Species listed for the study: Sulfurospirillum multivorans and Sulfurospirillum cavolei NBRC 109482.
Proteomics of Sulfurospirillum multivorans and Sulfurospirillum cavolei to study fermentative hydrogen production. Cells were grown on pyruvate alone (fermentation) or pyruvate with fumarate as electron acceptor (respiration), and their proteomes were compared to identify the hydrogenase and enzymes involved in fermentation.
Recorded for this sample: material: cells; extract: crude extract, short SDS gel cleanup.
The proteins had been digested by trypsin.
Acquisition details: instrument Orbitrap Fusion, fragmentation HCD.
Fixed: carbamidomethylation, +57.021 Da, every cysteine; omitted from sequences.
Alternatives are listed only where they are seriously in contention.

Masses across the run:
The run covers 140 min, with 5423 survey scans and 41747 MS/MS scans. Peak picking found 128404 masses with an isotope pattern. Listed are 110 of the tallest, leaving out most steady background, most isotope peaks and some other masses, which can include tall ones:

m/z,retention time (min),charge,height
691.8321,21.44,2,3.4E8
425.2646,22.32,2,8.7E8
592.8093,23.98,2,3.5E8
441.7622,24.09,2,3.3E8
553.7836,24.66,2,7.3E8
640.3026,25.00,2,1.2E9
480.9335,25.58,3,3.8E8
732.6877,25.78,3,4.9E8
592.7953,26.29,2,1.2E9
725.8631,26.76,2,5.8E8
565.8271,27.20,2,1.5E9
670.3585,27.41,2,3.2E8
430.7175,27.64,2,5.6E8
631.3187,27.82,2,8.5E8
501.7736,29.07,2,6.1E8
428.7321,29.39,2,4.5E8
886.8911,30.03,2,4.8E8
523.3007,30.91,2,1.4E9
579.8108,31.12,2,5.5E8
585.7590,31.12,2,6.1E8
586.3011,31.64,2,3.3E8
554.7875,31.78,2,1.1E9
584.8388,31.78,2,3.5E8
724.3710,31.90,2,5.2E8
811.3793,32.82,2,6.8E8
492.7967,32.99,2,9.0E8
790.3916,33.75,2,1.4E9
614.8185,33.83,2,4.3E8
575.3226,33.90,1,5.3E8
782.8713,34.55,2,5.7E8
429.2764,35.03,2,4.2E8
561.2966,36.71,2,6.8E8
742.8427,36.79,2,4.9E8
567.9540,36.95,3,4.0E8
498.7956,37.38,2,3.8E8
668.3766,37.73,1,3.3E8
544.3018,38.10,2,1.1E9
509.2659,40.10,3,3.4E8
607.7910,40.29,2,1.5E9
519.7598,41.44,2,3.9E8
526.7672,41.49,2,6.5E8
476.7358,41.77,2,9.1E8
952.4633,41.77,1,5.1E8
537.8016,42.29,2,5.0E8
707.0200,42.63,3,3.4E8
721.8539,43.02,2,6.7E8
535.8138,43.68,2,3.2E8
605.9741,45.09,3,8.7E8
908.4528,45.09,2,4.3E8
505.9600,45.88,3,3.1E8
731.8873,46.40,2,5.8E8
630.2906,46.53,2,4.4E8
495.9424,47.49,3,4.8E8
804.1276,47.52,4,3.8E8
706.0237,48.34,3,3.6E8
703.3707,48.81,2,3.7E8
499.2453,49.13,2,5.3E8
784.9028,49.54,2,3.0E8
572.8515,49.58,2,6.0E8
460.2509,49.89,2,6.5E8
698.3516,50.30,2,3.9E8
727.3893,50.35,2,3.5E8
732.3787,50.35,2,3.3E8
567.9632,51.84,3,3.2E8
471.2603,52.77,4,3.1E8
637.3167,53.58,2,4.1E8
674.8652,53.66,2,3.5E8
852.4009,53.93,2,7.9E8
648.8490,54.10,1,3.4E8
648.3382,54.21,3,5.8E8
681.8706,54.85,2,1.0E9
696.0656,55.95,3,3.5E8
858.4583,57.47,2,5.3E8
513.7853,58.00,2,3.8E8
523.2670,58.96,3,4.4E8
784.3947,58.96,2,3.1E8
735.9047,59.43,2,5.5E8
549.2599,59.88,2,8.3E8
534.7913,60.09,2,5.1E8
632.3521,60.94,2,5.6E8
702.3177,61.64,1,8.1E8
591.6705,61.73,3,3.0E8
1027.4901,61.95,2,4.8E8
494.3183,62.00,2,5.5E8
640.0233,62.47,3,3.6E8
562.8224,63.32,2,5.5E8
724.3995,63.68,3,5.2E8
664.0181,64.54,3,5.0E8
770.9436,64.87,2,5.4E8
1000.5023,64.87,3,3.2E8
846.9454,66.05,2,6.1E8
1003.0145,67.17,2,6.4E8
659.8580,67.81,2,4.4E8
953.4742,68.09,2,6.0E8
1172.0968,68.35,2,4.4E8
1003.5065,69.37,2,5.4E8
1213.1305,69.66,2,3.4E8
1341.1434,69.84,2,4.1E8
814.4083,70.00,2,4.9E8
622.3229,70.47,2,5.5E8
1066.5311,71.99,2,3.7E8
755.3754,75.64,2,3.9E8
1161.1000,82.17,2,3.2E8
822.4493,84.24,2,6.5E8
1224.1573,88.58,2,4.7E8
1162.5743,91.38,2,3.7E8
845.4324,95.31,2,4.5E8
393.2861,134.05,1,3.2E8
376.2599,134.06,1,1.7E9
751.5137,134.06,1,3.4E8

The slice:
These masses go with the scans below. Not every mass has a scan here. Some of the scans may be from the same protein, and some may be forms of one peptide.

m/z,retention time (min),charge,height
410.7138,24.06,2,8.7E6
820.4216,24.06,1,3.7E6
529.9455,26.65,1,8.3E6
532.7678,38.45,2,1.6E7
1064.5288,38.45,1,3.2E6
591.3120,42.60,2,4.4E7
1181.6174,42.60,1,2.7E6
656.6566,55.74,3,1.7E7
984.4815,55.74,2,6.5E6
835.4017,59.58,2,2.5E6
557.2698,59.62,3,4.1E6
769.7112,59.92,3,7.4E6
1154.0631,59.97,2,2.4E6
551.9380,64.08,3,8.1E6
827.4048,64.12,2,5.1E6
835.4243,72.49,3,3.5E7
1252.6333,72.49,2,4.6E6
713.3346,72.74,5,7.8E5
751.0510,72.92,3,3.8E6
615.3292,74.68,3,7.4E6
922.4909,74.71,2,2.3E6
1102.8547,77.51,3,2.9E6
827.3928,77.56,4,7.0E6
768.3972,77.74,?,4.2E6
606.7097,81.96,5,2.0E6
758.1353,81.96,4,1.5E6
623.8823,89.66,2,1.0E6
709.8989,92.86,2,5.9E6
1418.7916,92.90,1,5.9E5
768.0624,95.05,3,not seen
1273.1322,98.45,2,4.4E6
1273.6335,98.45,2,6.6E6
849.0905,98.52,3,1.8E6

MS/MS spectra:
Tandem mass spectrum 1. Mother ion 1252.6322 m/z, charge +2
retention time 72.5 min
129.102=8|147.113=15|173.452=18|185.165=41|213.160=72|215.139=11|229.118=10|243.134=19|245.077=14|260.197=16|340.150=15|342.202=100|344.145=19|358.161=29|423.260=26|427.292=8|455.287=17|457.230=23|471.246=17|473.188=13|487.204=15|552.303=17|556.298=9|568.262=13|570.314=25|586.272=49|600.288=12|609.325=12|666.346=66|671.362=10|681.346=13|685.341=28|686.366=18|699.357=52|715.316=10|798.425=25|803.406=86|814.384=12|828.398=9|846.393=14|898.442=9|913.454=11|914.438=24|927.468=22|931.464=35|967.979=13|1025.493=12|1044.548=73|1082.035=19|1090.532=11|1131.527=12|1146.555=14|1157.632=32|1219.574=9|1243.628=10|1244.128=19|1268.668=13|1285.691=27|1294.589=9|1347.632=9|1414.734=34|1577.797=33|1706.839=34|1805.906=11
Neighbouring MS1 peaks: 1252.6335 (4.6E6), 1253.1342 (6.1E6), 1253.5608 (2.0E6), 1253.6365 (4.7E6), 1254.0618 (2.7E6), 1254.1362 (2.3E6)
Explained peaks:
147.113  y1 +K
260.197  y2 +L
423.260  y3 +Y
552.303  y4 +E
609.325  y5 +G
666.346  y6 +G
803.406  y7 +H
931.464  y8 +Q
1044.548  y9 +L
1157.632  y10 +I
1285.691  y11 +Q
1414.734  y12 +E
1577.797  y13 +Y
1706.839  y14 +E
1805.906  y15 +V
967.979  y16++ +E
1025.493  y17++ +D
1082.035  y18++ +I
1146.555  y19++ +E
213.160  b2 +VL
342.202  b3 +E
455.287  b4 +I
570.314  b5 +D
699.357  b6 +E
798.425  b7 +V
927.468  b8 +E
1090.532  b9 +Y
1219.574  b10 +E
1347.632  b11 +Q
129.102  y1-H2O
913.454  y8-H2O
914.438  y8-NH3
1268.668  y11-NH3
681.346  b6-H2O
185.165  a2
427.292  a4
671.362  a6
1243.628  prec-H2O++
1244.128  prec-NH3++
215.139  int. LE-CO
229.118  int. ID
243.134  int. LE
245.077  int. DE
340.150  int. EID-H2O
344.145  int. DEV
358.161  int. EID
457.230  int. IDEV
471.246  int. LEID
473.188  int. DEVE
487.204  int. EIDE
ID: VLEIDEVEYEQILQHGGEYLK - 99%
Protein: Hydrogenase 4 accessory protein (hyfJ, A0AA86APS7)

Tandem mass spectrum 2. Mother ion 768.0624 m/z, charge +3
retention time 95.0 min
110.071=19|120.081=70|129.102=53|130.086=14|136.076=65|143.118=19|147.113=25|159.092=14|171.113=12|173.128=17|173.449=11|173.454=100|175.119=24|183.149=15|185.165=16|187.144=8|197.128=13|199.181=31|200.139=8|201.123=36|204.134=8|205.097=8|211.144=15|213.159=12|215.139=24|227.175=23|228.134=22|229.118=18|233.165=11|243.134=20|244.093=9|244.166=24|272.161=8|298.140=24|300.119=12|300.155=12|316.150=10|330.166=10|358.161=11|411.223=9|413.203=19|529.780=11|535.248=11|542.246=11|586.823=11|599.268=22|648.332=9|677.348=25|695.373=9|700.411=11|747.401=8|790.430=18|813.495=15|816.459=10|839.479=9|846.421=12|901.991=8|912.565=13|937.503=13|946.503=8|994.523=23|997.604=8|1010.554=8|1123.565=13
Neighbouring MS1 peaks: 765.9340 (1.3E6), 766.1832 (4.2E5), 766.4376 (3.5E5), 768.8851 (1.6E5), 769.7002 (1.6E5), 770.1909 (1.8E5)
Explained peaks: -
ID: not identified

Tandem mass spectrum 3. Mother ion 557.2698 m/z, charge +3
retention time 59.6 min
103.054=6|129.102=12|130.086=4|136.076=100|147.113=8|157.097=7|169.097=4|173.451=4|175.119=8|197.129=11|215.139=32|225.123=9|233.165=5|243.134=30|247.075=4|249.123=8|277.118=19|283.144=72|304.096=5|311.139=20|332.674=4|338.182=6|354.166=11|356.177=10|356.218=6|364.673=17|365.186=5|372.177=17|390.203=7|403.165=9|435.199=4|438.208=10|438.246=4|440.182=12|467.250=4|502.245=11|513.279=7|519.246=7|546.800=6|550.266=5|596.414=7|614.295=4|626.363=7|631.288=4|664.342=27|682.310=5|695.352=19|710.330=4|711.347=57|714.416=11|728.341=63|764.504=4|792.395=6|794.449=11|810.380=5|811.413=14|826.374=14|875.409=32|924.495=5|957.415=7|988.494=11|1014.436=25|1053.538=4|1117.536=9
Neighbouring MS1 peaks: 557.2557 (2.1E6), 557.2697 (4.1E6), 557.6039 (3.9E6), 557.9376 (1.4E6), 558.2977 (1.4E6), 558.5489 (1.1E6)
Explained peaks:
147.113  y1 +K
365.186  y3 +AM[Oxidation]
502.245  y4 +H
631.288  y5 +E
728.341  y6 +P
364.673  y6++
875.409  y7 +F
438.208  y7++
988.494  y8 +I
1117.536  y9 +E
311.139  b2 +YF
440.182  b3 +E
682.310  b5 +IE
129.102  y1-H2O
130.086  y1-NH3
277.118  y2-NH3
438.246  y4-CH4SO
664.342  y6-CH4SO
710.330  y6-H2O
332.674  y6-CH4SO++
811.413  y7-CH4SO
924.495  y8-CH4SO
1053.538  y9-CH4SO
550.266  y9-H2O++
283.144  a2
215.139  int. EI-CO
225.123  int. EI-H2O
243.134  int. EI
354.166  int. EIE-H2O
356.218  int. IEI
372.177  int. EIE
390.203  int. FEI
435.199  int. PEHA
519.246  int. FEIE
136.076  Y immonium
ID: YFEIEIFPEHAM[Oxidation]K - 99%
Protein: Hydrogenase 4 accessory protein (hyfJ, A0AA86APS7)

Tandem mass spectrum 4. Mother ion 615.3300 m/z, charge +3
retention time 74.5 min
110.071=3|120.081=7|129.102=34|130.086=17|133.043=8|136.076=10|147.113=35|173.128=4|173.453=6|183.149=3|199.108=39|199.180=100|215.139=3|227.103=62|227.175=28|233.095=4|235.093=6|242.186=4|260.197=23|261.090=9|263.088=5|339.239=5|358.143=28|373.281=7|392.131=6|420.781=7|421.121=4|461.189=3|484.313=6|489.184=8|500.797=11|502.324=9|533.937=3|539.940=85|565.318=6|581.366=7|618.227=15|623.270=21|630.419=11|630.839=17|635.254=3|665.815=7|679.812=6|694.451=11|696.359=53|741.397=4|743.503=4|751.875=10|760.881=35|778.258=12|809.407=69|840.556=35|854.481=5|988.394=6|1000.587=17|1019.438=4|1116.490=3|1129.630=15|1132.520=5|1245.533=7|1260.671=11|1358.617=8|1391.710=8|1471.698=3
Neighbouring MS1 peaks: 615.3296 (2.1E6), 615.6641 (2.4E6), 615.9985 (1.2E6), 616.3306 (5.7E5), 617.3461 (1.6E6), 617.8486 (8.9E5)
Explained peaks:
147.113  y1 +K
260.197  y2 +L
373.281  y3 +I
502.324  y4 +E
630.419  y5 +K
743.503  y6 +L
840.556  y7 +P
420.781  y7++
1000.587  y8 +C
500.797  y8++
1129.630  y9 +E
565.318  y9++
1260.671  y10 +M
630.839  y10++
1391.710  y11 +M
696.359  y11++
760.881  y12++ +E
809.407  y13++ +P
539.940  y13+++
227.175  b2 +LL
1471.698  b12
129.102  y1-H2O
130.086  y1-NH3
242.186  y2-H2O
484.313  y4-H2O
751.875  y12-H2O++
199.180  a2
199.108  int. PE-CO
227.103  int. PE
233.095  int. EM-CO
235.093  int. MM-CO
261.090  int. EM
263.088  int. MM
339.239  int. PLK
358.143  int. PEM
392.131  int. EMM
421.121  int. MEC
489.184  int. PEMM
581.366  int. PLKEI
618.227  int. PEMME
694.451  int. PLKEIL
778.258  int. PEMMEC
133.043  C(cam) immonium
ID: LLPEMMECPLKEILK - 99%
Protein: Hydrogenase 4 accessory protein (hyfJ, A0AA86APS7)

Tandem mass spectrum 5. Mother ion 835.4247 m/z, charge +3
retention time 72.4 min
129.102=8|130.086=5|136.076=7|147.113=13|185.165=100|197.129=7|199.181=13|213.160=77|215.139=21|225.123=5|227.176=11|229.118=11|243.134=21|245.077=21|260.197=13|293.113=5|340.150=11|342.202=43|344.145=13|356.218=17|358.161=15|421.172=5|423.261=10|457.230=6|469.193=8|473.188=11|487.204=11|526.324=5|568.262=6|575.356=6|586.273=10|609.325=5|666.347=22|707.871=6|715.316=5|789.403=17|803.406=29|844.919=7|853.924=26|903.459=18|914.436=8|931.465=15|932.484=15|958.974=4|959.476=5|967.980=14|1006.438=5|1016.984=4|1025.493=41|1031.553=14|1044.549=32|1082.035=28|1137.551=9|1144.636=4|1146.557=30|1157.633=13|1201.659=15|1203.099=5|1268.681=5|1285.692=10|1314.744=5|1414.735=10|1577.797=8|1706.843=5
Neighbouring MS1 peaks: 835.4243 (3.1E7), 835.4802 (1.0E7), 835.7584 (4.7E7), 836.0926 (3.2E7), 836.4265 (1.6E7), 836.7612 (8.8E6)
Same neutral mass as scan 1, in a different charge state and at about the same time. Recurring here: that scan's y11, y12, y13, y14, y16++, y17++, y18++ and y19++.
Explained peaks:
147.113  y1 +K
260.197  y2 +L
423.261  y3 +Y
609.325  y5 +GE
666.347  y6 +G
803.406  y7 +H
931.465  y8 +Q
1044.549  y9 +L
1157.633  y10 +I
1285.692  y11 +Q
1414.735  y12 +E
707.871  y12++
1577.797  y13 +Y
789.403  y13++
1706.843  y14 +E
853.924  y14++
903.459  y15++ +V
967.980  y16++ +E
1025.493  y17++ +D
1082.035  y18++ +I
1146.557  y19++ +E
1203.099  y20++ +L
213.160  b2 +VL
342.202  b3 +E
129.102  y1-H2O
130.086  y1-NH3
914.436  y8-NH3
457.230  y8-H2O++
844.919  y14-H2O++
958.974  y16-H2O++
959.476  y16-NH3++
1016.984  y17-NH3++
1137.551  y19-H2O++
185.165  a2
215.139  int. LE-CO
225.123  int. LE-H2O
229.118  int. ID
243.134  int. LE
245.077  int. DE
293.113  int. EY
340.150  int. EID-H2O
344.145  int. DEV
358.161  int. EID
421.172  int. YEQ
473.188  int. DEVE
487.204  int. EIDE
136.076  Y immonium
ID: VLEIDEVEYEQILQHGGEYLK - 99%
Protein: Hydrogenase 4 accessory protein (hyfJ, A0AA86APS7)
Likely co-fragmented peptide: LIELGLVENNPAFLK, 2+, precursor 835.48. Ions: b2 227.176, b3 356.218, b5 526.324, y5 575.356, y8 932.484, y9 1031.553, y10 1144.636, y11 1201.659, y12 1314.744

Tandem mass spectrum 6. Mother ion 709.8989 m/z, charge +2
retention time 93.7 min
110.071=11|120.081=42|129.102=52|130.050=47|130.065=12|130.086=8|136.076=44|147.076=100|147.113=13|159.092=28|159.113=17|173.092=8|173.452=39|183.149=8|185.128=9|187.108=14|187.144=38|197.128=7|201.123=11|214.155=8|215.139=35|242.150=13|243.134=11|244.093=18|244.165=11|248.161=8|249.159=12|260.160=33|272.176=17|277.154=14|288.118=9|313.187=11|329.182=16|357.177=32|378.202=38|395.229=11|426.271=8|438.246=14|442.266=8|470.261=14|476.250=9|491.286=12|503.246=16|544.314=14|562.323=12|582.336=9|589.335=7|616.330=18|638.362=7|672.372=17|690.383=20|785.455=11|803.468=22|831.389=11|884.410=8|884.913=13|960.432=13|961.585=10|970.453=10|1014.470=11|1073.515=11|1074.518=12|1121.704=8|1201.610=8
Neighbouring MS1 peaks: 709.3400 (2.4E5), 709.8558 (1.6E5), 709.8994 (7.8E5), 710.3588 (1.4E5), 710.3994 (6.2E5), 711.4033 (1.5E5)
Explained peaks:
147.076  y1 +Q
260.160  y2 +L
503.246  y5 +AGD
616.330  y6 +L
215.139  b2 +TI
378.202  b3 +Y
491.286  b4 +I
562.323  b5 +A
690.383  b6 +Q
803.468  b7 +I
130.050  y1-NH3
242.150  y2-H2O
243.134  y2-NH3
357.177  y3-H2O
197.128  b2-H2O
544.314  b5-H2O
672.372  b6-H2O
785.455  b7-H2O
187.144  a2
185.128  int. IA
244.093  int. AGD
249.159  int. IY-CO
277.154  int. IY
313.187  int. IAQ
426.271  int. IAQI
476.250  int. YIAQ
136.076  Y immonium
ID: TIYIAQILAGDLQ - 99%
Protein: Lactate utilization protein A (SMUL_1033, A0AA86AKU1)

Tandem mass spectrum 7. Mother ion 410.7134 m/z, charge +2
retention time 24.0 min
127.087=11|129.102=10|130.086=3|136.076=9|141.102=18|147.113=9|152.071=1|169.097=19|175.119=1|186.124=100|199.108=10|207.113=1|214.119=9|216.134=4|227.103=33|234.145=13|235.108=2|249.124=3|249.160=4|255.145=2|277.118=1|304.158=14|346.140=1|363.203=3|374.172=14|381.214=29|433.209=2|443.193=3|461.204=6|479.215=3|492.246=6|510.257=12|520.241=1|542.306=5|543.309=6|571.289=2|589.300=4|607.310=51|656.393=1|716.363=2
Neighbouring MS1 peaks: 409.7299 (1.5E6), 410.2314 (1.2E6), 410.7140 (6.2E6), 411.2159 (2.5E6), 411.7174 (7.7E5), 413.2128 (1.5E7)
Explained peaks:
147.113  y1 +K
234.145  y2 +S
381.214  y3 +F
510.257  y4 +E
607.310  y5 +P
304.158  y5++
214.119  b2 +NV
129.102  y1-H2O
130.086  y1-NH3
216.134  y2-H2O
363.203  y3-H2O
492.246  y4-H2O
589.300  y5-H2O
186.124  a2
199.108  int. PE-CO
207.113  int. FS-CO
227.103  int. PE
235.108  int. FS
249.124  int. EF-CO
277.118  int. EF
374.172  int. PEF
461.204  int. PEFS
ID: NVPEFSK - 99%
Protein: Lactate utilization protein A (SMUL_1033, A0AA86AKU1)

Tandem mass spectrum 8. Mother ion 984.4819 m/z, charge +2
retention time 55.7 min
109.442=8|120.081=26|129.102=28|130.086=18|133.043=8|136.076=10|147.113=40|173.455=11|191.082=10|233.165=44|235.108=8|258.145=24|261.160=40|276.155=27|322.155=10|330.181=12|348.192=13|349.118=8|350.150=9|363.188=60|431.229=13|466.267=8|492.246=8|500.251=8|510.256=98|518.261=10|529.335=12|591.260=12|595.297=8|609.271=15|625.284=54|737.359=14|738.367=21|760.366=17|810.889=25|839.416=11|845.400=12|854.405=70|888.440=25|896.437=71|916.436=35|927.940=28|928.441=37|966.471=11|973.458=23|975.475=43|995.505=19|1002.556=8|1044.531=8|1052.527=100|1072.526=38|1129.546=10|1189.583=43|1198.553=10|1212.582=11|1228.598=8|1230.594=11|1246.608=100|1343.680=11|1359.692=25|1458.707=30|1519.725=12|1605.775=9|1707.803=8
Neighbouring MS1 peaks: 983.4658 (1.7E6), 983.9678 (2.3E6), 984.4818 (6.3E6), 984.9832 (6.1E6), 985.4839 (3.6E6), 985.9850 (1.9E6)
Explained peaks:
147.113  y1 +K
276.155  y2 +E
363.188  y3 +S
510.256  y4 +F
625.284  y5 +D
738.367  y6 +I
839.416  y7 +T
896.437  y8 +G
995.505  y9 +V
1052.527  y10 +G
1189.583  y11 +H
595.297  y11++
1246.608  y12 +G
1359.692  y13 +I
1519.725  y14 +C
760.366  y14++
810.889  y15++ +T
1707.803  y16 +S
854.405  y16++
927.940  y17++ +F
261.160  b2 +IF
348.192  b3 +S
609.271  b5 +TC
916.436  b8 +IGH
973.458  b9 +G
1072.526  b10 +V
1129.546  b11 +G
1230.594  b12 +T
1343.680  b13 +I
1458.707  b14 +D
1605.775  b15 +F
129.102  y1-H2O
130.086  y1-NH3
258.145  y2-H2O
492.246  y4-H2O
1228.598  y12-H2O
845.400  y16-H2O++
330.181  b3-H2O
431.229  b4-H2O
591.260  b5-H2O
1212.582  b12-H2O
233.165  a2
888.440  a8
1044.531  a10
975.475  prec-H2O++
235.108  int. FS
349.118  int. STC
120.081  F immonium
133.043  C(cam) immonium
928.441  y17++ M+1
ID: IFSTCIGHGVGTIDFSEK - 99%
Protein: Hydrogenase 4 accessory protein (hyfJ, A0AA86APS7)

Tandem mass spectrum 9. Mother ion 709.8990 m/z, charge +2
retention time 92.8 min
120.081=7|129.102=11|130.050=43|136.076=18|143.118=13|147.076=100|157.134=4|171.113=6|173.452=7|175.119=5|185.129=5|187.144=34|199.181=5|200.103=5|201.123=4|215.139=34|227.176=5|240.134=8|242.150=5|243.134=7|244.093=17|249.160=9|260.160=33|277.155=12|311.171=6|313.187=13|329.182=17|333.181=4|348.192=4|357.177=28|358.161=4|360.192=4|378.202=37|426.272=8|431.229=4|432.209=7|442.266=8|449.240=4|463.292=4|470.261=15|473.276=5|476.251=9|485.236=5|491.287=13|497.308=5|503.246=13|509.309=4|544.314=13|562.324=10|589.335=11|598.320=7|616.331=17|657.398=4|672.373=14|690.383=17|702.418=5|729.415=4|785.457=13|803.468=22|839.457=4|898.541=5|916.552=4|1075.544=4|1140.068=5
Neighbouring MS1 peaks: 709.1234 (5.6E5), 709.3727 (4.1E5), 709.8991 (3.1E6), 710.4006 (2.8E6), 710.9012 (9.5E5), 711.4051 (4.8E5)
Same precursor as scan 6. Shared peaks include that scan's b4, b5, b6, b7, y1, y2, y5 and y6.
Explained peaks:
147.076  y1 +Q
260.160  y2 +L
432.209  y4 +GD
503.246  y5 +A
616.331  y6 +L
729.415  y7 +I
215.139  b2 +TI
378.202  b3 +Y
491.287  b4 +I
562.324  b5 +A
690.383  b6 +Q
803.468  b7 +I
916.552  b8 +L
130.050  y1-NH3
242.150  y2-H2O
243.134  y2-NH3
357.177  y3-H2O
358.161  y3-NH3
485.236  y5-H2O
598.320  y6-H2O
839.457  y8-H2O
360.192  b3-H2O
473.276  b4-H2O
544.314  b5-H2O
672.373  b6-H2O
785.457  b7-H2O
898.541  b8-H2O
187.144  a2
463.292  a4
157.134  int. IA-CO
185.129  int. IA
199.181  int. IL-CO
200.103  int. AQ
227.176  int. IL
244.093  int. AGD
249.160  int. IY-CO
277.155  int. IY
313.187  int. IAQ
348.192  int. YIA
426.272  int. IAQI
476.251  int. YIAQ
136.076  Y immonium
ID: TIYIAQILAGDLQ - 99%
Protein: Lactate utilization protein A (SMUL_1033, A0AA86AKU1)

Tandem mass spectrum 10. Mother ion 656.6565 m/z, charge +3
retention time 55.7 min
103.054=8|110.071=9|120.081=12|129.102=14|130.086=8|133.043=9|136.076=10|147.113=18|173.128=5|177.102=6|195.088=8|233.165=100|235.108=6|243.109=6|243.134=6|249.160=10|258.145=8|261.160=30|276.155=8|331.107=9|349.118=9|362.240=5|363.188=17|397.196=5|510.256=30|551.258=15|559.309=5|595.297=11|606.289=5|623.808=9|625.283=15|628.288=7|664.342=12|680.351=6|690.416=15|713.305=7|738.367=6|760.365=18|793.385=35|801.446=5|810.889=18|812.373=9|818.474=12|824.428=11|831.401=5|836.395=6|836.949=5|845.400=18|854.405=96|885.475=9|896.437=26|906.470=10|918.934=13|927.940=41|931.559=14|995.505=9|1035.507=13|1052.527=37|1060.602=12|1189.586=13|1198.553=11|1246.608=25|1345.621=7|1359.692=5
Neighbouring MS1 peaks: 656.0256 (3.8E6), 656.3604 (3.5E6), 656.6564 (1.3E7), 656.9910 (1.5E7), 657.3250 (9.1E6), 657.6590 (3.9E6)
The same neutral mass as scan 8, in a different charge state and at about the same time. Recurring here: that scan's y11, y11++, y12, y13, y14++, y15++, y16++ and y17++.
Explained peaks:
147.113  y1 +K
276.155  y2 +E
363.188  y3 +S
510.256  y4 +F
625.283  y5 +D
738.367  y6 +I
896.437  y8 +GT
995.505  y9 +V
1052.527  y10 +G
1189.586  y11 +H
595.297  y11++
1246.608  y12 +G
623.808  y12++
1359.692  y13 +I
680.351  y13++
760.365  y14++ +C
810.889  y15++ +T
854.405  y16++ +S
927.940  y17++ +F
261.160  b2 +IF
129.102  y1-H2O
130.086  y1-NH3
258.145  y2-H2O
1035.507  y10-NH3
845.400  y16-H2O++
918.934  y17-H2O++
233.165  a2
235.108  int. FS
331.107  int. STC-H2O
349.118  int. STC
110.071  H immonium
120.081  F immonium
133.043  C(cam) immonium
ID: IFSTCIGHGVGTIDFSEK - 99%
Protein: Hydrogenase 4 accessory protein (hyfJ, A0AA86APS7)
Likely co-fragmented peptide: HGVQELEIELQSQLSKK, 3+, precursor 656.03. Ions: b2 195.088, y3 362.240, b5 551.258, b6 664.342, y6 690.416, b7 793.385, y7 818.474, b8 906.470, y8 931.559, y9 1060.602

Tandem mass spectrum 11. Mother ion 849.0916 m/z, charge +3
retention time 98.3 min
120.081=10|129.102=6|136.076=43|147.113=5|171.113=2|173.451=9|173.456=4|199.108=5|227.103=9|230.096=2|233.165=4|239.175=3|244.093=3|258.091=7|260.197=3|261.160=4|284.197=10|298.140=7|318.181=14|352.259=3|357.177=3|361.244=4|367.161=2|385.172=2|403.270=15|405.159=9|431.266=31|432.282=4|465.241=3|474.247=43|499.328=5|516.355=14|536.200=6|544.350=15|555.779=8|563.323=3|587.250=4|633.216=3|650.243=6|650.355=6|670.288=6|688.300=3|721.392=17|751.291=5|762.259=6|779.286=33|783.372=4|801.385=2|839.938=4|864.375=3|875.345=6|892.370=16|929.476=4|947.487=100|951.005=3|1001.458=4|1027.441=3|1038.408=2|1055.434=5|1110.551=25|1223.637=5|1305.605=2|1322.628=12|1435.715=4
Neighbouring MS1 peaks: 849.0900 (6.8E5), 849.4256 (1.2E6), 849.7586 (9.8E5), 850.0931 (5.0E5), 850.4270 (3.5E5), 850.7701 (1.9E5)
Explained peaks:
147.113  y1 +K
260.197  y2 +L
361.244  y3 +T
432.282  y4 +A
563.323  y5 +M
650.355  y6 +S
721.392  y7 +A
947.487  y9 +PE
474.247  y9++
1110.551  y10 +Y
555.779  y10++
1223.637  y11 +L
1001.458  y17++
171.113  b2 +IG
284.197  b3 +L
431.266  b4 +F
544.350  b5 +I
1322.628  b11
1435.715  b12 +L
129.102  y1-H2O
929.476  y9-H2O
465.241  y9-H2O++
1305.605  b11-NH3
403.270  a4
516.355  a5
199.108  int. PE-CO
227.103  int. PE
230.096  int. PC-CO
233.165  int. LF-CO
244.093  int. NE
258.091  int. PC
261.160  int. LF
298.140  int. PEA
318.181  int. GLF
357.177  int. NEL
385.172  int. PEAS
405.159  int. PCF
536.200  int. PCFM
587.250  int. PEASMA
650.243  int. PCFMN
779.286  int. PCFMNE
120.081  F immonium
136.076  Y immonium
ID: IGLFIPCFMNELYPEASMATLK - 99%
Protein: Lactate utilization protein A (SMUL_1033, A0AA86AKU1)

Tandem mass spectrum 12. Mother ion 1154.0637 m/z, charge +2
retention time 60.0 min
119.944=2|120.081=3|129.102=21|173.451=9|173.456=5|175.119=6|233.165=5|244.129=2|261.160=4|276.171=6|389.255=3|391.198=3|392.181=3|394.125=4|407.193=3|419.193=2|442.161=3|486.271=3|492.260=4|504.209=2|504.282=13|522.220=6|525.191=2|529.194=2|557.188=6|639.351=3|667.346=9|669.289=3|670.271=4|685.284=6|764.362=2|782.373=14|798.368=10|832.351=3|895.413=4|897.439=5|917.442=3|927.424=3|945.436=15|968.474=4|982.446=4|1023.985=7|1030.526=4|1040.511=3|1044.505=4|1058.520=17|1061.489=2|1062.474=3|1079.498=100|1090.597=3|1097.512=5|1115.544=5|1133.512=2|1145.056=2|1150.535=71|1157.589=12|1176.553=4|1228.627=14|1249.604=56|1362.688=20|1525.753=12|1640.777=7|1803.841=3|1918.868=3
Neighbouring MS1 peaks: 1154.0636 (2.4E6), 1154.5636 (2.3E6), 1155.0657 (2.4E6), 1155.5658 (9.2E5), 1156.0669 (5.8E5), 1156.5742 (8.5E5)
Explained peaks:
175.119  y1 +R
492.260  y4 +SMV
895.413  y8
982.446  y9 +S
1079.498  y10 +P
1150.535  y11 +A
1249.604  y12 +V
1362.688  y13 +I
1525.753  y14 +Y
1640.777  y15 +D
1803.841  y16 +Y
1918.868  y17 +D
1023.985  y18++ +K
1097.512  y19++ +F
261.160  b2 +IF
389.255  b3 +K
504.282  b4 +D
667.346  b5 +Y
782.373  b6 +D
945.436  b7 +Y
1058.520  b8 +I
1157.589  b9 +V
1228.627  b10 +A
1061.489  y10-H2O
1062.474  y10-NH3
1133.512  y11-NH3
486.271  b4-H2O
764.362  b6-H2O
927.424  b7-H2O
1040.511  b8-H2O
233.165  a2
639.351  a5
917.442  a7
1030.526  a8
1145.056  prec-H2O++
244.129  int. KD
276.171  int. FK
391.198  int. FKD
392.181  int. DYI
394.125  int. DYD
407.193  int. KDY
442.161  int. YDY
522.220  int. KDYD
557.188  int. DYDY
120.081  F immonium
ID: IFKDYDYIVAPSGSCVSMVR - 99%
Protein: Lactate utilization protein A (SMUL_1033, A0AA86AKU1)

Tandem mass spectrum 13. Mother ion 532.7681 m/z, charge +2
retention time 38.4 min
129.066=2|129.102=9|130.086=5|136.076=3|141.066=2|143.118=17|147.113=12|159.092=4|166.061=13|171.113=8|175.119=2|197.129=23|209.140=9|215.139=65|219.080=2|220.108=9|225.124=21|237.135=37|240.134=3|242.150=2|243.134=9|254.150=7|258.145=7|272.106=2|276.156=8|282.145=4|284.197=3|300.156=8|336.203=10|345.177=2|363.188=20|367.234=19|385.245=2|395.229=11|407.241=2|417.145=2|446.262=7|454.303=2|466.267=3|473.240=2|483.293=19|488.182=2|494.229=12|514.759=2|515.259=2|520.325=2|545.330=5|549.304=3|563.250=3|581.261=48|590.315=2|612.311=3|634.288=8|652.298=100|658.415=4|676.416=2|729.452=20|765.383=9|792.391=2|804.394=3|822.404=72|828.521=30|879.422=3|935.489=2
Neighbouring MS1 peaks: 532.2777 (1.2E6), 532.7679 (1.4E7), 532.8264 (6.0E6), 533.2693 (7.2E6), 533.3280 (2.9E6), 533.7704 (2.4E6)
Explained peaks:
147.113  y1 +K
276.156  y2 +E
363.188  y3 +S
494.229  y4 +M
581.261  y5 +S
652.298  y6 +A
765.383  y7 +L
822.404  y8 +G
935.489  y9 +L
243.134  b2 +EL
300.156  b3 +G
129.102  y1-H2O
130.086  y1-NH3
258.145  y2-H2O
345.177  y3-H2O
563.250  y5-H2O
634.288  y6-H2O
804.394  y8-H2O
225.124  b2-H2O
282.145  b3-H2O
395.229  b4-H2O
466.267  b5-H2O
215.139  a2
143.118  int. LG-CO
171.113  int. LG
219.080  int. SM
242.150  int. GLA
284.197  int. LGL
ID: ELGLASMSEK - 99%
Protein: Lactate utilization protein A (SMUL_1033, A0AA86AKU1)
Likely co-fragmented peptide: VHVALVGLEK, 2+, precursor 532.83. Ions: b2 237.135, b3 336.203, b4 407.241, y4 446.262, b5 520.325, y5 545.330, y6 658.415, b7 676.416, y7 729.452, y8 828.521

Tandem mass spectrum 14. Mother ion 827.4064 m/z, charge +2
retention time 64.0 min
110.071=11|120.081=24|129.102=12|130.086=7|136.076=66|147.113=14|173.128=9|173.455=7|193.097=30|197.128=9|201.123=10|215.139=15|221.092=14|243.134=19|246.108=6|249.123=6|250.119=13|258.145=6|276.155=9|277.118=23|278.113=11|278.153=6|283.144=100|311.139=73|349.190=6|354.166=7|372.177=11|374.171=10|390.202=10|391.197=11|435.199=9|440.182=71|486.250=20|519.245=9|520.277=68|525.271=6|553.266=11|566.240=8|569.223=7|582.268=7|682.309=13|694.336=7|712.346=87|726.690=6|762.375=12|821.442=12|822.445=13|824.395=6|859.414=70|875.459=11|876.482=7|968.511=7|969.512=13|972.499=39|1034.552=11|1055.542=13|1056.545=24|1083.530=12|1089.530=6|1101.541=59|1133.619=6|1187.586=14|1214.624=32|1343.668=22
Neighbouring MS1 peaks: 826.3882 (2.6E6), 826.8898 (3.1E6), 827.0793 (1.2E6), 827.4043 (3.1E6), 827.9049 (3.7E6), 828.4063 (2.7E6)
Compared with scan 3, this peptide measures about 15.99 Da lighter. Recurring here: scan 3's b2, b3, b5 and y1. Shifted by that mass: scan 3's y3 to 349.190, y4 to 486.250, y6 to 712.346, y7 to 859.414, y8 to 972.499.
Explained peaks:
147.113  y1 +K
278.153  y2 +M
349.190  y3 +A
486.250  y4 +H
712.346  y6 +PE
859.414  y7 +F
972.499  y8 +I
1101.541  y9 +E
1214.624  y10 +I
1343.668  y11 +E
311.139  b2 +YF
440.182  b3 +E
553.266  b4 +I
682.309  b5 +E
129.102  y1-H2O
130.086  y1-NH3
694.336  y6-H2O
1083.530  y9-H2O
283.144  a2
525.271  a4
215.139  int. EI-CO
243.134  int. EI
249.123  int. FE-CO
277.118  int. FE
354.166  int. EIE-H2O
372.177  int. EIE
374.171  int. FPE
390.202  int. FEI
435.199  int. PEHA
519.245  int. FEIE
566.240  int. PEHAM
110.071  H immonium
120.081  F immonium
136.076  Y immonium
ID: YFEIEIFPEHAMK - 99%
Protein: Hydrogenase 4 accessory protein (hyfJ, A0AA86APS7)
Likely co-fragmented peptide: GYSGTMSFSTLPFEK, 2+, precursor 826.39. Ions: b2 221.092, y2 276.155, y4 520.277, y7 821.442, y8 968.511, y9 1055.542

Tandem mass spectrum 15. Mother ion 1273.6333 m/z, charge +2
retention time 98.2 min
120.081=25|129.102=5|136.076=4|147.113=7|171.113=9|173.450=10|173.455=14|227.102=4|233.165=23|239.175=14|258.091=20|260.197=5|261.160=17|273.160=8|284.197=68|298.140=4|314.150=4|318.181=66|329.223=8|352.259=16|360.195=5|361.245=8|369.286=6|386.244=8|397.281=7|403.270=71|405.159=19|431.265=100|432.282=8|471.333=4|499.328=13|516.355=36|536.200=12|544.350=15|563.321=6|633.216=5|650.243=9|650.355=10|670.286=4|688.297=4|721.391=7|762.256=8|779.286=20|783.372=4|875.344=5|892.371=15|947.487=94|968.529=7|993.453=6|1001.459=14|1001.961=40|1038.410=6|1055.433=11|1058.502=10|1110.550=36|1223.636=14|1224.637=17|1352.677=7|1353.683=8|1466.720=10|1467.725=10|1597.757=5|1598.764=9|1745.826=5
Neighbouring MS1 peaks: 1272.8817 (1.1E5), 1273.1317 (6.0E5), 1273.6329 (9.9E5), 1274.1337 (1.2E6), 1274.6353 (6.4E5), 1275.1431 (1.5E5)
Explained peaks:
147.113  y1 +K
260.197  y2 +L
361.245  y3 +T
432.282  y4 +A
563.321  y5 +M
650.355  y6 +S
721.391  y7 +A
947.487  y9 +PE
1110.550  y10 +Y
1223.636  y11 +L
1352.677  y12 +E
1466.720  y13 +N
1597.757  y14 +M
1001.459  y17++ +PCF
171.113  b2 +IG
284.197  b3 +L
431.265  b4 +F
544.350  b5 +I
1598.764  b13
129.102  y1-H2O
403.270  a4
516.355  a5
227.102  int. PE
233.165  int. LF-CO
258.091  int. PC
261.160  int. LF
298.140  int. PEA
318.181  int. GLF
405.159  int. PCF
536.200  int. PCFM
650.243  int. PCFMN
779.286  int. PCFMNE
120.081  F immonium
136.076  Y immonium
1001.961  y17++ M+1
1224.637  y11 M+1
1353.683  y12 M+1
1467.725  y13 M+1
ID: IGLFIPCFMNELYPEASMATLK with an M+1 precursor - 99%
Protein: Lactate utilization protein A (SMUL_1033, A0AA86AKU1)

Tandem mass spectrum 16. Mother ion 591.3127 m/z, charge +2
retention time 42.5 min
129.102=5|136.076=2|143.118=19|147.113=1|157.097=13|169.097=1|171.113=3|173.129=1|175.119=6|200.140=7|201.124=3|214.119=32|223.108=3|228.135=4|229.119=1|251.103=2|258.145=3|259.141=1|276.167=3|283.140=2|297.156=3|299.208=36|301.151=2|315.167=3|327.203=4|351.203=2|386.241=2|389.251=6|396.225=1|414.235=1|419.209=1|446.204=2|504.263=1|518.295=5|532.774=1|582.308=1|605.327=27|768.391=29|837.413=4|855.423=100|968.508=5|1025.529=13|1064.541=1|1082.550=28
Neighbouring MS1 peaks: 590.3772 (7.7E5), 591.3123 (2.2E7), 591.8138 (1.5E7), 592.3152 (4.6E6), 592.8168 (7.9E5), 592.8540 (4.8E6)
Explained peaks:
175.119  y1 +R
276.167  y2 +T
389.251  y3 +L
518.295  y4 +E
605.327  y5 +S
768.391  y6 +Y
855.423  y7 +S
968.508  y8 +I
1025.529  y9 +G
1082.550  y10 +G
157.097  b2 +VG
214.119  b3 +G
327.203  b4 +I
414.235  b5 +S
259.141  y2-NH3
837.413  y7-H2O
419.209  y7-H2O++
504.263  y9-H2O++
1064.541  y10-H2O
532.774  y10-H2O++
396.225  b5-H2O
129.102  a2
299.208  a4
386.241  a5
582.308  prec-H2O++
143.118  int. GI-CO
171.113  int. GI
173.129  int. IS-CO
201.124  int. IS
223.108  int. SY-CO
228.135  int. GGI
251.103  int. SY
258.145  int. GIS
315.167  int. GGIS
136.076  Y immonium
ID: VGGISYSELTR - 99%
Protein: Lactate utilization protein A (SMUL_1033, A0AA86AKU1)

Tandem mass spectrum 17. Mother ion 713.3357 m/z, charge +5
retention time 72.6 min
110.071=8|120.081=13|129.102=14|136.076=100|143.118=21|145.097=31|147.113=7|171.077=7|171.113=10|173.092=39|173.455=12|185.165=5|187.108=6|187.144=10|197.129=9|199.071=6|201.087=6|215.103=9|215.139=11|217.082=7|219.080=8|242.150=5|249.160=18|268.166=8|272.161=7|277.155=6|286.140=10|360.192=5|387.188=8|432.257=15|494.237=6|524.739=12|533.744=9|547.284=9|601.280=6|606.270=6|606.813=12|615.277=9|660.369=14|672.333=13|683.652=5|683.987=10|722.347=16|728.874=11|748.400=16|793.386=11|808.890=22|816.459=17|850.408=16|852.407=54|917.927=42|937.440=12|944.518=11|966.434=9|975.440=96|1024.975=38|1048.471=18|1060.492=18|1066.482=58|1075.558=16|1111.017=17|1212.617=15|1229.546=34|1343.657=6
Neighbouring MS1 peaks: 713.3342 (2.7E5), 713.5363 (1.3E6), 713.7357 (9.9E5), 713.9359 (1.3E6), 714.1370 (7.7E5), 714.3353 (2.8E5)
Explained peaks:
147.113  y1 +K
432.257  y3 +RE
547.284  y4 +D
660.369  y5 +I
816.459  y7 +GV
944.518  y8 +Q
1075.558  y9 +M
1212.617  y10 +H
606.813  y10++
1343.657  y11 +M
672.333  y11++
728.874  y12++ +L
808.890  y13++ +C
852.407  y14++ +S
917.927  y15++ +M
975.440  y16++ +D
1024.975  y17++ +V
683.652  y17+++
1060.492  y18++ +A
1111.017  y19++ +T
242.150  b2 +LQ
494.237  b4 +DH
722.347  b6 +LD
793.386  b7 +A
850.408  b8 +G
937.440  b9 +S
1066.482  b10 +E
533.744  b10++
1229.546  b11 +Y
615.277  b11++
129.102  y1-H2O
966.434  y16-H2O++
1048.471  b10-H2O
524.739  b10-H2O++
606.270  b11-H2O++
143.118  int. AV-CO
145.097  int. TA-CO
171.113  int. AV
173.092  int. TA
187.108  int. VD-CO
187.144  int. IT-CO
197.129  int. IT-H2O
199.071  int. SE-H2O
215.103  int. VD
215.139  int. IT
217.082  int. SE
219.080  int. MS
249.160  int. YI-CO
272.161  int. TAV
277.155  int. YI
286.140  int. AVD
387.188  int. TAVD
110.071  H immonium
136.076  Y immonium
683.987  y17+++ M+1
ID: LQDHLDAGSEYITAVDMSCLMHMQGVIDREK - 99%
Protein: Lactate utilization protein A (SMUL_1033, A0AA86AKU1)

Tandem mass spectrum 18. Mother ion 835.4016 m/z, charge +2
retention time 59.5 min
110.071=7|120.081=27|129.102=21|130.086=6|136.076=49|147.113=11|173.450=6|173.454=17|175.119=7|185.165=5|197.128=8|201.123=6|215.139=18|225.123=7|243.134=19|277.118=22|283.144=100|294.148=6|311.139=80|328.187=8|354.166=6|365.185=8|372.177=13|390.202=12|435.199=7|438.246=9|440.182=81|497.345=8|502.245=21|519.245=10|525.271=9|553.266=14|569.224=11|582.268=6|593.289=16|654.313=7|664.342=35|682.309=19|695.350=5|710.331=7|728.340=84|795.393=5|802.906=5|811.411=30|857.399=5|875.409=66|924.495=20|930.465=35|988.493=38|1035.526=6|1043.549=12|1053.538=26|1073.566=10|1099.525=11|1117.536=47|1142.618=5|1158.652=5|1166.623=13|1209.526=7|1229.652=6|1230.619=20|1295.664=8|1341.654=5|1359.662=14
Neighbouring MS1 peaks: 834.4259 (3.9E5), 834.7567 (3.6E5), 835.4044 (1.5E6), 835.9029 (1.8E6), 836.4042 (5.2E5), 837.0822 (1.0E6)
Same neutral mass as scan 3, in a different charge state and at about the same time. Recurring here: that scan's b5, y1, y3, y4, y6, y7, y8 and y9.
Explained peaks:
147.113  y1 +K
294.148  y2 +M[Oxidation]
365.185  y3 +A
502.245  y4 +H
728.340  y6 +PE
875.409  y7 +F
988.493  y8 +I
1117.536  y9 +E
1230.619  y10 +I
1359.662  y11 +E
311.139  b2 +YF
440.182  b3 +E
553.266  b4 +I
682.309  b5 +E
795.393  b6 +I
129.102  y1-H2O
130.086  y1-NH3
277.118  y2-NH3
438.246  y4-CH4SO
664.342  y6-CH4SO
710.331  y6-H2O
811.411  y7-CH4SO
857.399  y7-H2O
924.495  y8-CH4SO
1053.538  y9-CH4SO
1099.525  y9-H2O
1166.623  y10-CH4SO
1295.664  y11-CH4SO
1341.654  y11-H2O
283.144  a2
525.271  a4
654.313  a5
215.139  int. EI-CO
225.123  int. EI-H2O
243.134  int. EI
354.166  int. EIE-H2O
372.177  int. EIE
390.202  int. FEI
435.199  int. PEHA
519.245  int. FEIE
110.071  H immonium
120.081  F immonium
136.076  Y immonium
ID: YFEIEIFPEHAM[Oxidation]K - 99%
Protein: Hydrogenase 4 accessory protein (hyfJ, A0AA86APS7)

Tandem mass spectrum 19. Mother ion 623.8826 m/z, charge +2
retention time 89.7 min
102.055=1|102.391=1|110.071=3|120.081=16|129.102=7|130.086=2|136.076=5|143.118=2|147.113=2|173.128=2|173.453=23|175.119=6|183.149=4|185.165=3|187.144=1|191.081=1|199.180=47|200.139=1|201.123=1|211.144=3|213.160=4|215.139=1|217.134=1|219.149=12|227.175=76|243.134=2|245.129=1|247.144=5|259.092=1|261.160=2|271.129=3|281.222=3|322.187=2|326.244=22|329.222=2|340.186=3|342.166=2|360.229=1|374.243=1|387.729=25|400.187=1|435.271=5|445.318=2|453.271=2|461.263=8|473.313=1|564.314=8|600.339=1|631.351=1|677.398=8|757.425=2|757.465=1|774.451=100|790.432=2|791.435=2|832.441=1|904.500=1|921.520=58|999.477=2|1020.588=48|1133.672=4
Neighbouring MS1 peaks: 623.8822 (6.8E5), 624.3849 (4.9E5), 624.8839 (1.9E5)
Explained peaks:
175.119  y1 +R
322.187  y2 +F
435.271  y3 +L
564.314  y4 +E
677.398  y5 +I
774.451  y6 +P
387.729  y6++
921.520  y7 +F
461.263  y7++
1020.588  y8 +V
1133.672  y9 +L
227.175  b2 +LL
326.244  b3 +V
473.313  b4 +F
757.425  y6-NH3
904.500  y7-NH3
199.180  a2
445.318  a4
183.149  int. PI-CO
185.165  int. LV-CO
211.144  int. PI
213.160  int. LV
215.139  int. IE-CO
217.134  int. FP-CO
219.149  int. VF-CO
243.134  int. IE
245.129  int. FP
247.144  int. VF
261.160  int. LF
340.186  int. PIE
360.229  int. LVF
453.271  int. PIEL
600.339  int. PIELF
102.055  E immonium
120.081  F immonium
ID: LLVFPIELFR - 99%
Protein: Cyclic AMP receptor-like protein (SMUL_0546, A0AA86AJQ6)

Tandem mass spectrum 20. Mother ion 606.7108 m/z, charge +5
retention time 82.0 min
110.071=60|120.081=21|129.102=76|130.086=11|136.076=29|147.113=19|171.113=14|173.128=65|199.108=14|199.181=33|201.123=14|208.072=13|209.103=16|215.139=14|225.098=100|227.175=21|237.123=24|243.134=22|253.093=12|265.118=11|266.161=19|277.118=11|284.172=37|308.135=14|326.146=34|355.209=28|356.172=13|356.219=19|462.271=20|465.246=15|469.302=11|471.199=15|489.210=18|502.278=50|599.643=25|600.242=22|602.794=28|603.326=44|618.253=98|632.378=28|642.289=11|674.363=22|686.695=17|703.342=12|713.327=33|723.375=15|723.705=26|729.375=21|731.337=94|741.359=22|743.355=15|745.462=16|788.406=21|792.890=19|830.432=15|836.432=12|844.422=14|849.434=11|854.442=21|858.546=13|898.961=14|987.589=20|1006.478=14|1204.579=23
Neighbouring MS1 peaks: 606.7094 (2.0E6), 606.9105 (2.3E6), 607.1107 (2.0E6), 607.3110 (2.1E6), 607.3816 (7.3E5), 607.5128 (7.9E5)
Explained peaks:
147.113  y1 +K
284.172  y2 +H
355.209  y3 +A
502.278  y4 +F
603.326  y5 +T
674.363  y6 +A
788.406  y7 +N
1006.478  y9 +SM
1204.579  y11 +PT
602.794  y11++
830.432  y15++
898.961  y16++ +H
599.643  y16+++
729.375  y19+++ +EFL
225.098  b2 +SH
326.146  b3 +T
489.210  b4 +Y
618.253  b5 +E
731.337  b6 +L
844.422  b7 +I
743.355  b12++
792.890  b13++ +V
849.434  b14++ +I
129.102  y1-H2O
130.086  y1-NH3
266.161  y2-H2O
308.135  b3-H2O
471.199  b4-H2O
600.242  b5-H2O
713.327  b6-H2O
703.342  a6
171.113  int. PT-CO
199.108  int. PT
199.181  int. LI-CO
209.103  int. AH
215.139  int. EL-CO
227.175  int. LI
237.123  int. TY-CO
243.134  int. EL
253.093  int. HD
265.118  int. TY
277.118  int. EF
356.172  int. FAH
356.219  int. ELI
465.246  int. LHDV
110.071  H immonium
120.081  F immonium
136.076  Y immonium
ID: SHTYELIEFLHDVIKPTSMNATFAHK - 99%
Protein: Lactate utilization protein A (SMUL_1033, A0AA86AKU1)

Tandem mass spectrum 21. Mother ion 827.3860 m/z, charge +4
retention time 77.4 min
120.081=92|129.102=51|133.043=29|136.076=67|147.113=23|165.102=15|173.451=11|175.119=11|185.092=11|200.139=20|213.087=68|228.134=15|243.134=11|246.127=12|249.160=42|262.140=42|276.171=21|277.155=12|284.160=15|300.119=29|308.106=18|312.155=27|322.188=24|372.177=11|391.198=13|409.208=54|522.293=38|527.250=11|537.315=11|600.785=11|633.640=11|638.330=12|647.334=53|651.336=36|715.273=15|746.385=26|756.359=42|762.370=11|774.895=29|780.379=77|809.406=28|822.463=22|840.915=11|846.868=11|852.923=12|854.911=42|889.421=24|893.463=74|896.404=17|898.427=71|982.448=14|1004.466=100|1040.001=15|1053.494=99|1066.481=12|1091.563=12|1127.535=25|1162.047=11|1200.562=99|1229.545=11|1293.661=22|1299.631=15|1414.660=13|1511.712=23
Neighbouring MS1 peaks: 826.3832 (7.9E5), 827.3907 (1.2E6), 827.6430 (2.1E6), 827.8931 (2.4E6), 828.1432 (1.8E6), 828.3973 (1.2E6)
Explained peaks:
147.113  y1 +K
262.140  y2 +D
409.208  y3 +F
522.293  y4 +L
651.336  y5 +E
780.379  y6 +E
893.463  y7 +L
1053.494  y8 +C
527.250  y8++
1200.562  y9 +F
600.785  y9++
1299.631  y10 +V
1414.660  y11 +D
1511.712  y12 +P
756.359  y12++
276.171  b2 +FK
822.463  b6
1091.563  b9 +PGD
1293.661  b11 +TT
647.334  b11++
746.385  b13++ +PT
774.895  b14++ +G
854.911  b15++ +C
898.427  b16++ +S
1004.466  b18++ +PD
1127.535  b20++ +VF
129.102  y1-H2O
391.198  y3-H2O
762.370  y6-H2O
638.330  b11-H2O++
889.421  b16-H2O++
185.092  int. SP
200.139  int. NI-CO
213.087  int. PD
228.134  int. NI
243.134  int. LE
249.160  int. IY-CO
277.155  int. IY
300.119  int. SPD
308.106  int. FC
312.155  int. PDV
372.177  int. LEE
120.081  F immonium
133.043  C(cam) immonium
136.076  Y immonium
ID: FKNIYRPGDTTPTGCSPDVFCLEELFDK - 90%
Protein: Aldehyde oxidoreductase (SMUL_2101, A0AA86AMD8)

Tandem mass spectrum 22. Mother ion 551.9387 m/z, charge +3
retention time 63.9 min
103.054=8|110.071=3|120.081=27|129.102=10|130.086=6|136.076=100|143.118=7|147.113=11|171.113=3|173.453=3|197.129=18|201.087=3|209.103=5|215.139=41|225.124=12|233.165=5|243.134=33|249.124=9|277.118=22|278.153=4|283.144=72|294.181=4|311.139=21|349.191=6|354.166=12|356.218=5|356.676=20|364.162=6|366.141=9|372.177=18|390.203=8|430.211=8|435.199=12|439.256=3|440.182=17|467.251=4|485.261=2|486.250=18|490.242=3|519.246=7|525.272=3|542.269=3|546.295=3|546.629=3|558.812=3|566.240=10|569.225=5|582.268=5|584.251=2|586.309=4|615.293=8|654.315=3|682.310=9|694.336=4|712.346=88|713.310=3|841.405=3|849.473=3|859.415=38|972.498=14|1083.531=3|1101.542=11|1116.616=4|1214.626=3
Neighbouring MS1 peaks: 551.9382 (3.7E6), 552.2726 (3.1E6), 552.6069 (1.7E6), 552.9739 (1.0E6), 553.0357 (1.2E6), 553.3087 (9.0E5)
Same neutral mass as scan 14, at another charge and at about the same time. The peaks in common include scan 14's y2, y3, y4, y6, y7, y8, y9 and y10.
Explained peaks:
147.113  y1 +K
278.153  y2 +M
349.191  y3 +A
486.250  y4 +H
615.293  y5 +E
712.346  y6 +P
356.676  y6++
859.415  y7 +F
430.211  y7++
972.498  y8 +I
1101.542  y9 +E
1214.626  y10 +I
311.139  b2 +YF
440.182  b3 +E
682.310  b5 +IE
129.102  y1-H2O
130.086  y1-NH3
694.336  y6-H2O
841.405  y7-H2O
1083.531  y9-H2O
542.269  y9-H2O++
283.144  a2
654.315  a5
209.103  int. HA
215.139  int. EI-CO
225.124  int. EI-H2O
243.134  int. EI
249.124  int. FE-CO
277.118  int. FE
354.166  int. EIE-H2O
356.218  int. IEI
364.162  int. PEH
372.177  int. EIE
390.203  int. FEI
435.199  int. PEHA
485.261  int. EIEI
519.246  int. FEIE
566.240  int. PEHAM
110.071  H immonium
120.081  F immonium
136.076  Y immonium
ID: YFEIEIFPEHAMK - 99%
Protein: Hydrogenase 4 accessory protein (hyfJ, A0AA86APS7)

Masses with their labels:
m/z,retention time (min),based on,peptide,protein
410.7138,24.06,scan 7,NVPEFSK,Lactate utilization protein A (A0AA86AKU1)
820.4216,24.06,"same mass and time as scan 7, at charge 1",NVPEFSK,Lactate utilization protein A (A0AA86AKU1)
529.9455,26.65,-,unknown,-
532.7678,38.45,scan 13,ELGLASMSEK,Lactate utilization protein A (A0AA86AKU1)
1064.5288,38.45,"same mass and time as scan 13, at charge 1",ELGLASMSEK,Lactate utilization protein A (A0AA86AKU1)
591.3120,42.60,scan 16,VGGISYSELTR,Lactate utilization protein A (A0AA86AKU1)
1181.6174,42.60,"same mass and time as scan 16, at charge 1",VGGISYSELTR,Lactate utilization protein A (A0AA86AKU1)
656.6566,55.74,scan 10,IFSTCIGHGVGTIDFSEK,hyfJ
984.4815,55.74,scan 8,IFSTCIGHGVGTIDFSEK,hyfJ
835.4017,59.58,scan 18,YFEIEIFPEHAM[Oxidation]K,hyfJ
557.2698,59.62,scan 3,YFEIEIFPEHAM[Oxidation]K,hyfJ
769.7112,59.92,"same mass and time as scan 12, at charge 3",IFKDYDYIVAPSGSCVSMVR,Lactate utilization protein A (A0AA86AKU1)
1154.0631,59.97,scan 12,IFKDYDYIVAPSGSCVSMVR,Lactate utilization protein A (A0AA86AKU1)
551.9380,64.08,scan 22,YFEIEIFPEHAMK,hyfJ
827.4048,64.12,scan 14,YFEIEIFPEHAMK,hyfJ
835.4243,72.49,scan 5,VLEIDEVEYEQILQHGGEYLK,hyfJ
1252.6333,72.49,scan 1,VLEIDEVEYEQILQHGGEYLK,hyfJ
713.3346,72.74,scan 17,LQDHLDAGSEYITAVDMSCLMHMQGVIDREK,Lactate utilization protein A (A0AA86AKU1)
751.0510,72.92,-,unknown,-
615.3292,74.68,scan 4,LLPEMMECPLKEILK,hyfJ
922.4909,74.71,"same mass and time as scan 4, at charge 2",LLPEMMECPLKEILK,hyfJ
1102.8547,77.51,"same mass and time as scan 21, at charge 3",FKNIYRPGDTTPTGCSPDVFCLEELFDK,Aldehyde oxidoreductase (A0AA86AMD8)
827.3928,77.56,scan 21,FKNIYRPGDTTPTGCSPDVFCLEELFDK,Aldehyde oxidoreductase (A0AA86AMD8)
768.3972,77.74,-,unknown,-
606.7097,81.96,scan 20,SHTYELIEFLHDVIKPTSMNATFAHK,Lactate utilization protein A (A0AA86AKU1)
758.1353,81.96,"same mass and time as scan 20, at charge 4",SHTYELIEFLHDVIKPTSMNATFAHK,Lactate utilization protein A (A0AA86AKU1)
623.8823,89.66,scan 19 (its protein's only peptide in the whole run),LLVFPIELFR,Cyclic AMP receptor-like protein (A0AA86AJQ6) (rests on one peptide)
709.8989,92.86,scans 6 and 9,TIYIAQILAGDLQ,Lactate utilization protein A (A0AA86AKU1)
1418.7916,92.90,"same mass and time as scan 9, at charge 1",TIYIAQILAGDLQ,Lactate utilization protein A (A0AA86AKU1)
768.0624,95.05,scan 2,unknown,-
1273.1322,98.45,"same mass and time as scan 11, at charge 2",IGLFIPCFMNELYPEASMATLK,Lactate utilization protein A (A0AA86AKU1)
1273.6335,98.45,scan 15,IGLFIPCFMNELYPEASMATLK with an M+1 precursor,Lactate utilization protein A (A0AA86AKU1)
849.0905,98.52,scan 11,IGLFIPCFMNELYPEASMATLK,Lactate utilization protein A (A0AA86AKU1)

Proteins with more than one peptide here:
- Scans 1, 3, 4, 5, 8, 10, 14, 18 and 22: 4 peptides of Hydrogenase 4 accessory protein (hyfJ, A0AA86APS7). These scans cover residues 27-65 and 74-101 of its 117 residues.
- Scans 6, 7, 9, 11, 12, 13, 15, 16, 17 and 20: 8 peptides of Lactate utilization protein A (SMUL_1033, A0AA86AKU1). These scans cover residues 3-24, 65-84, 102-127, 139-155, 163-173, 200-230 and 235-247 of its 247 residues.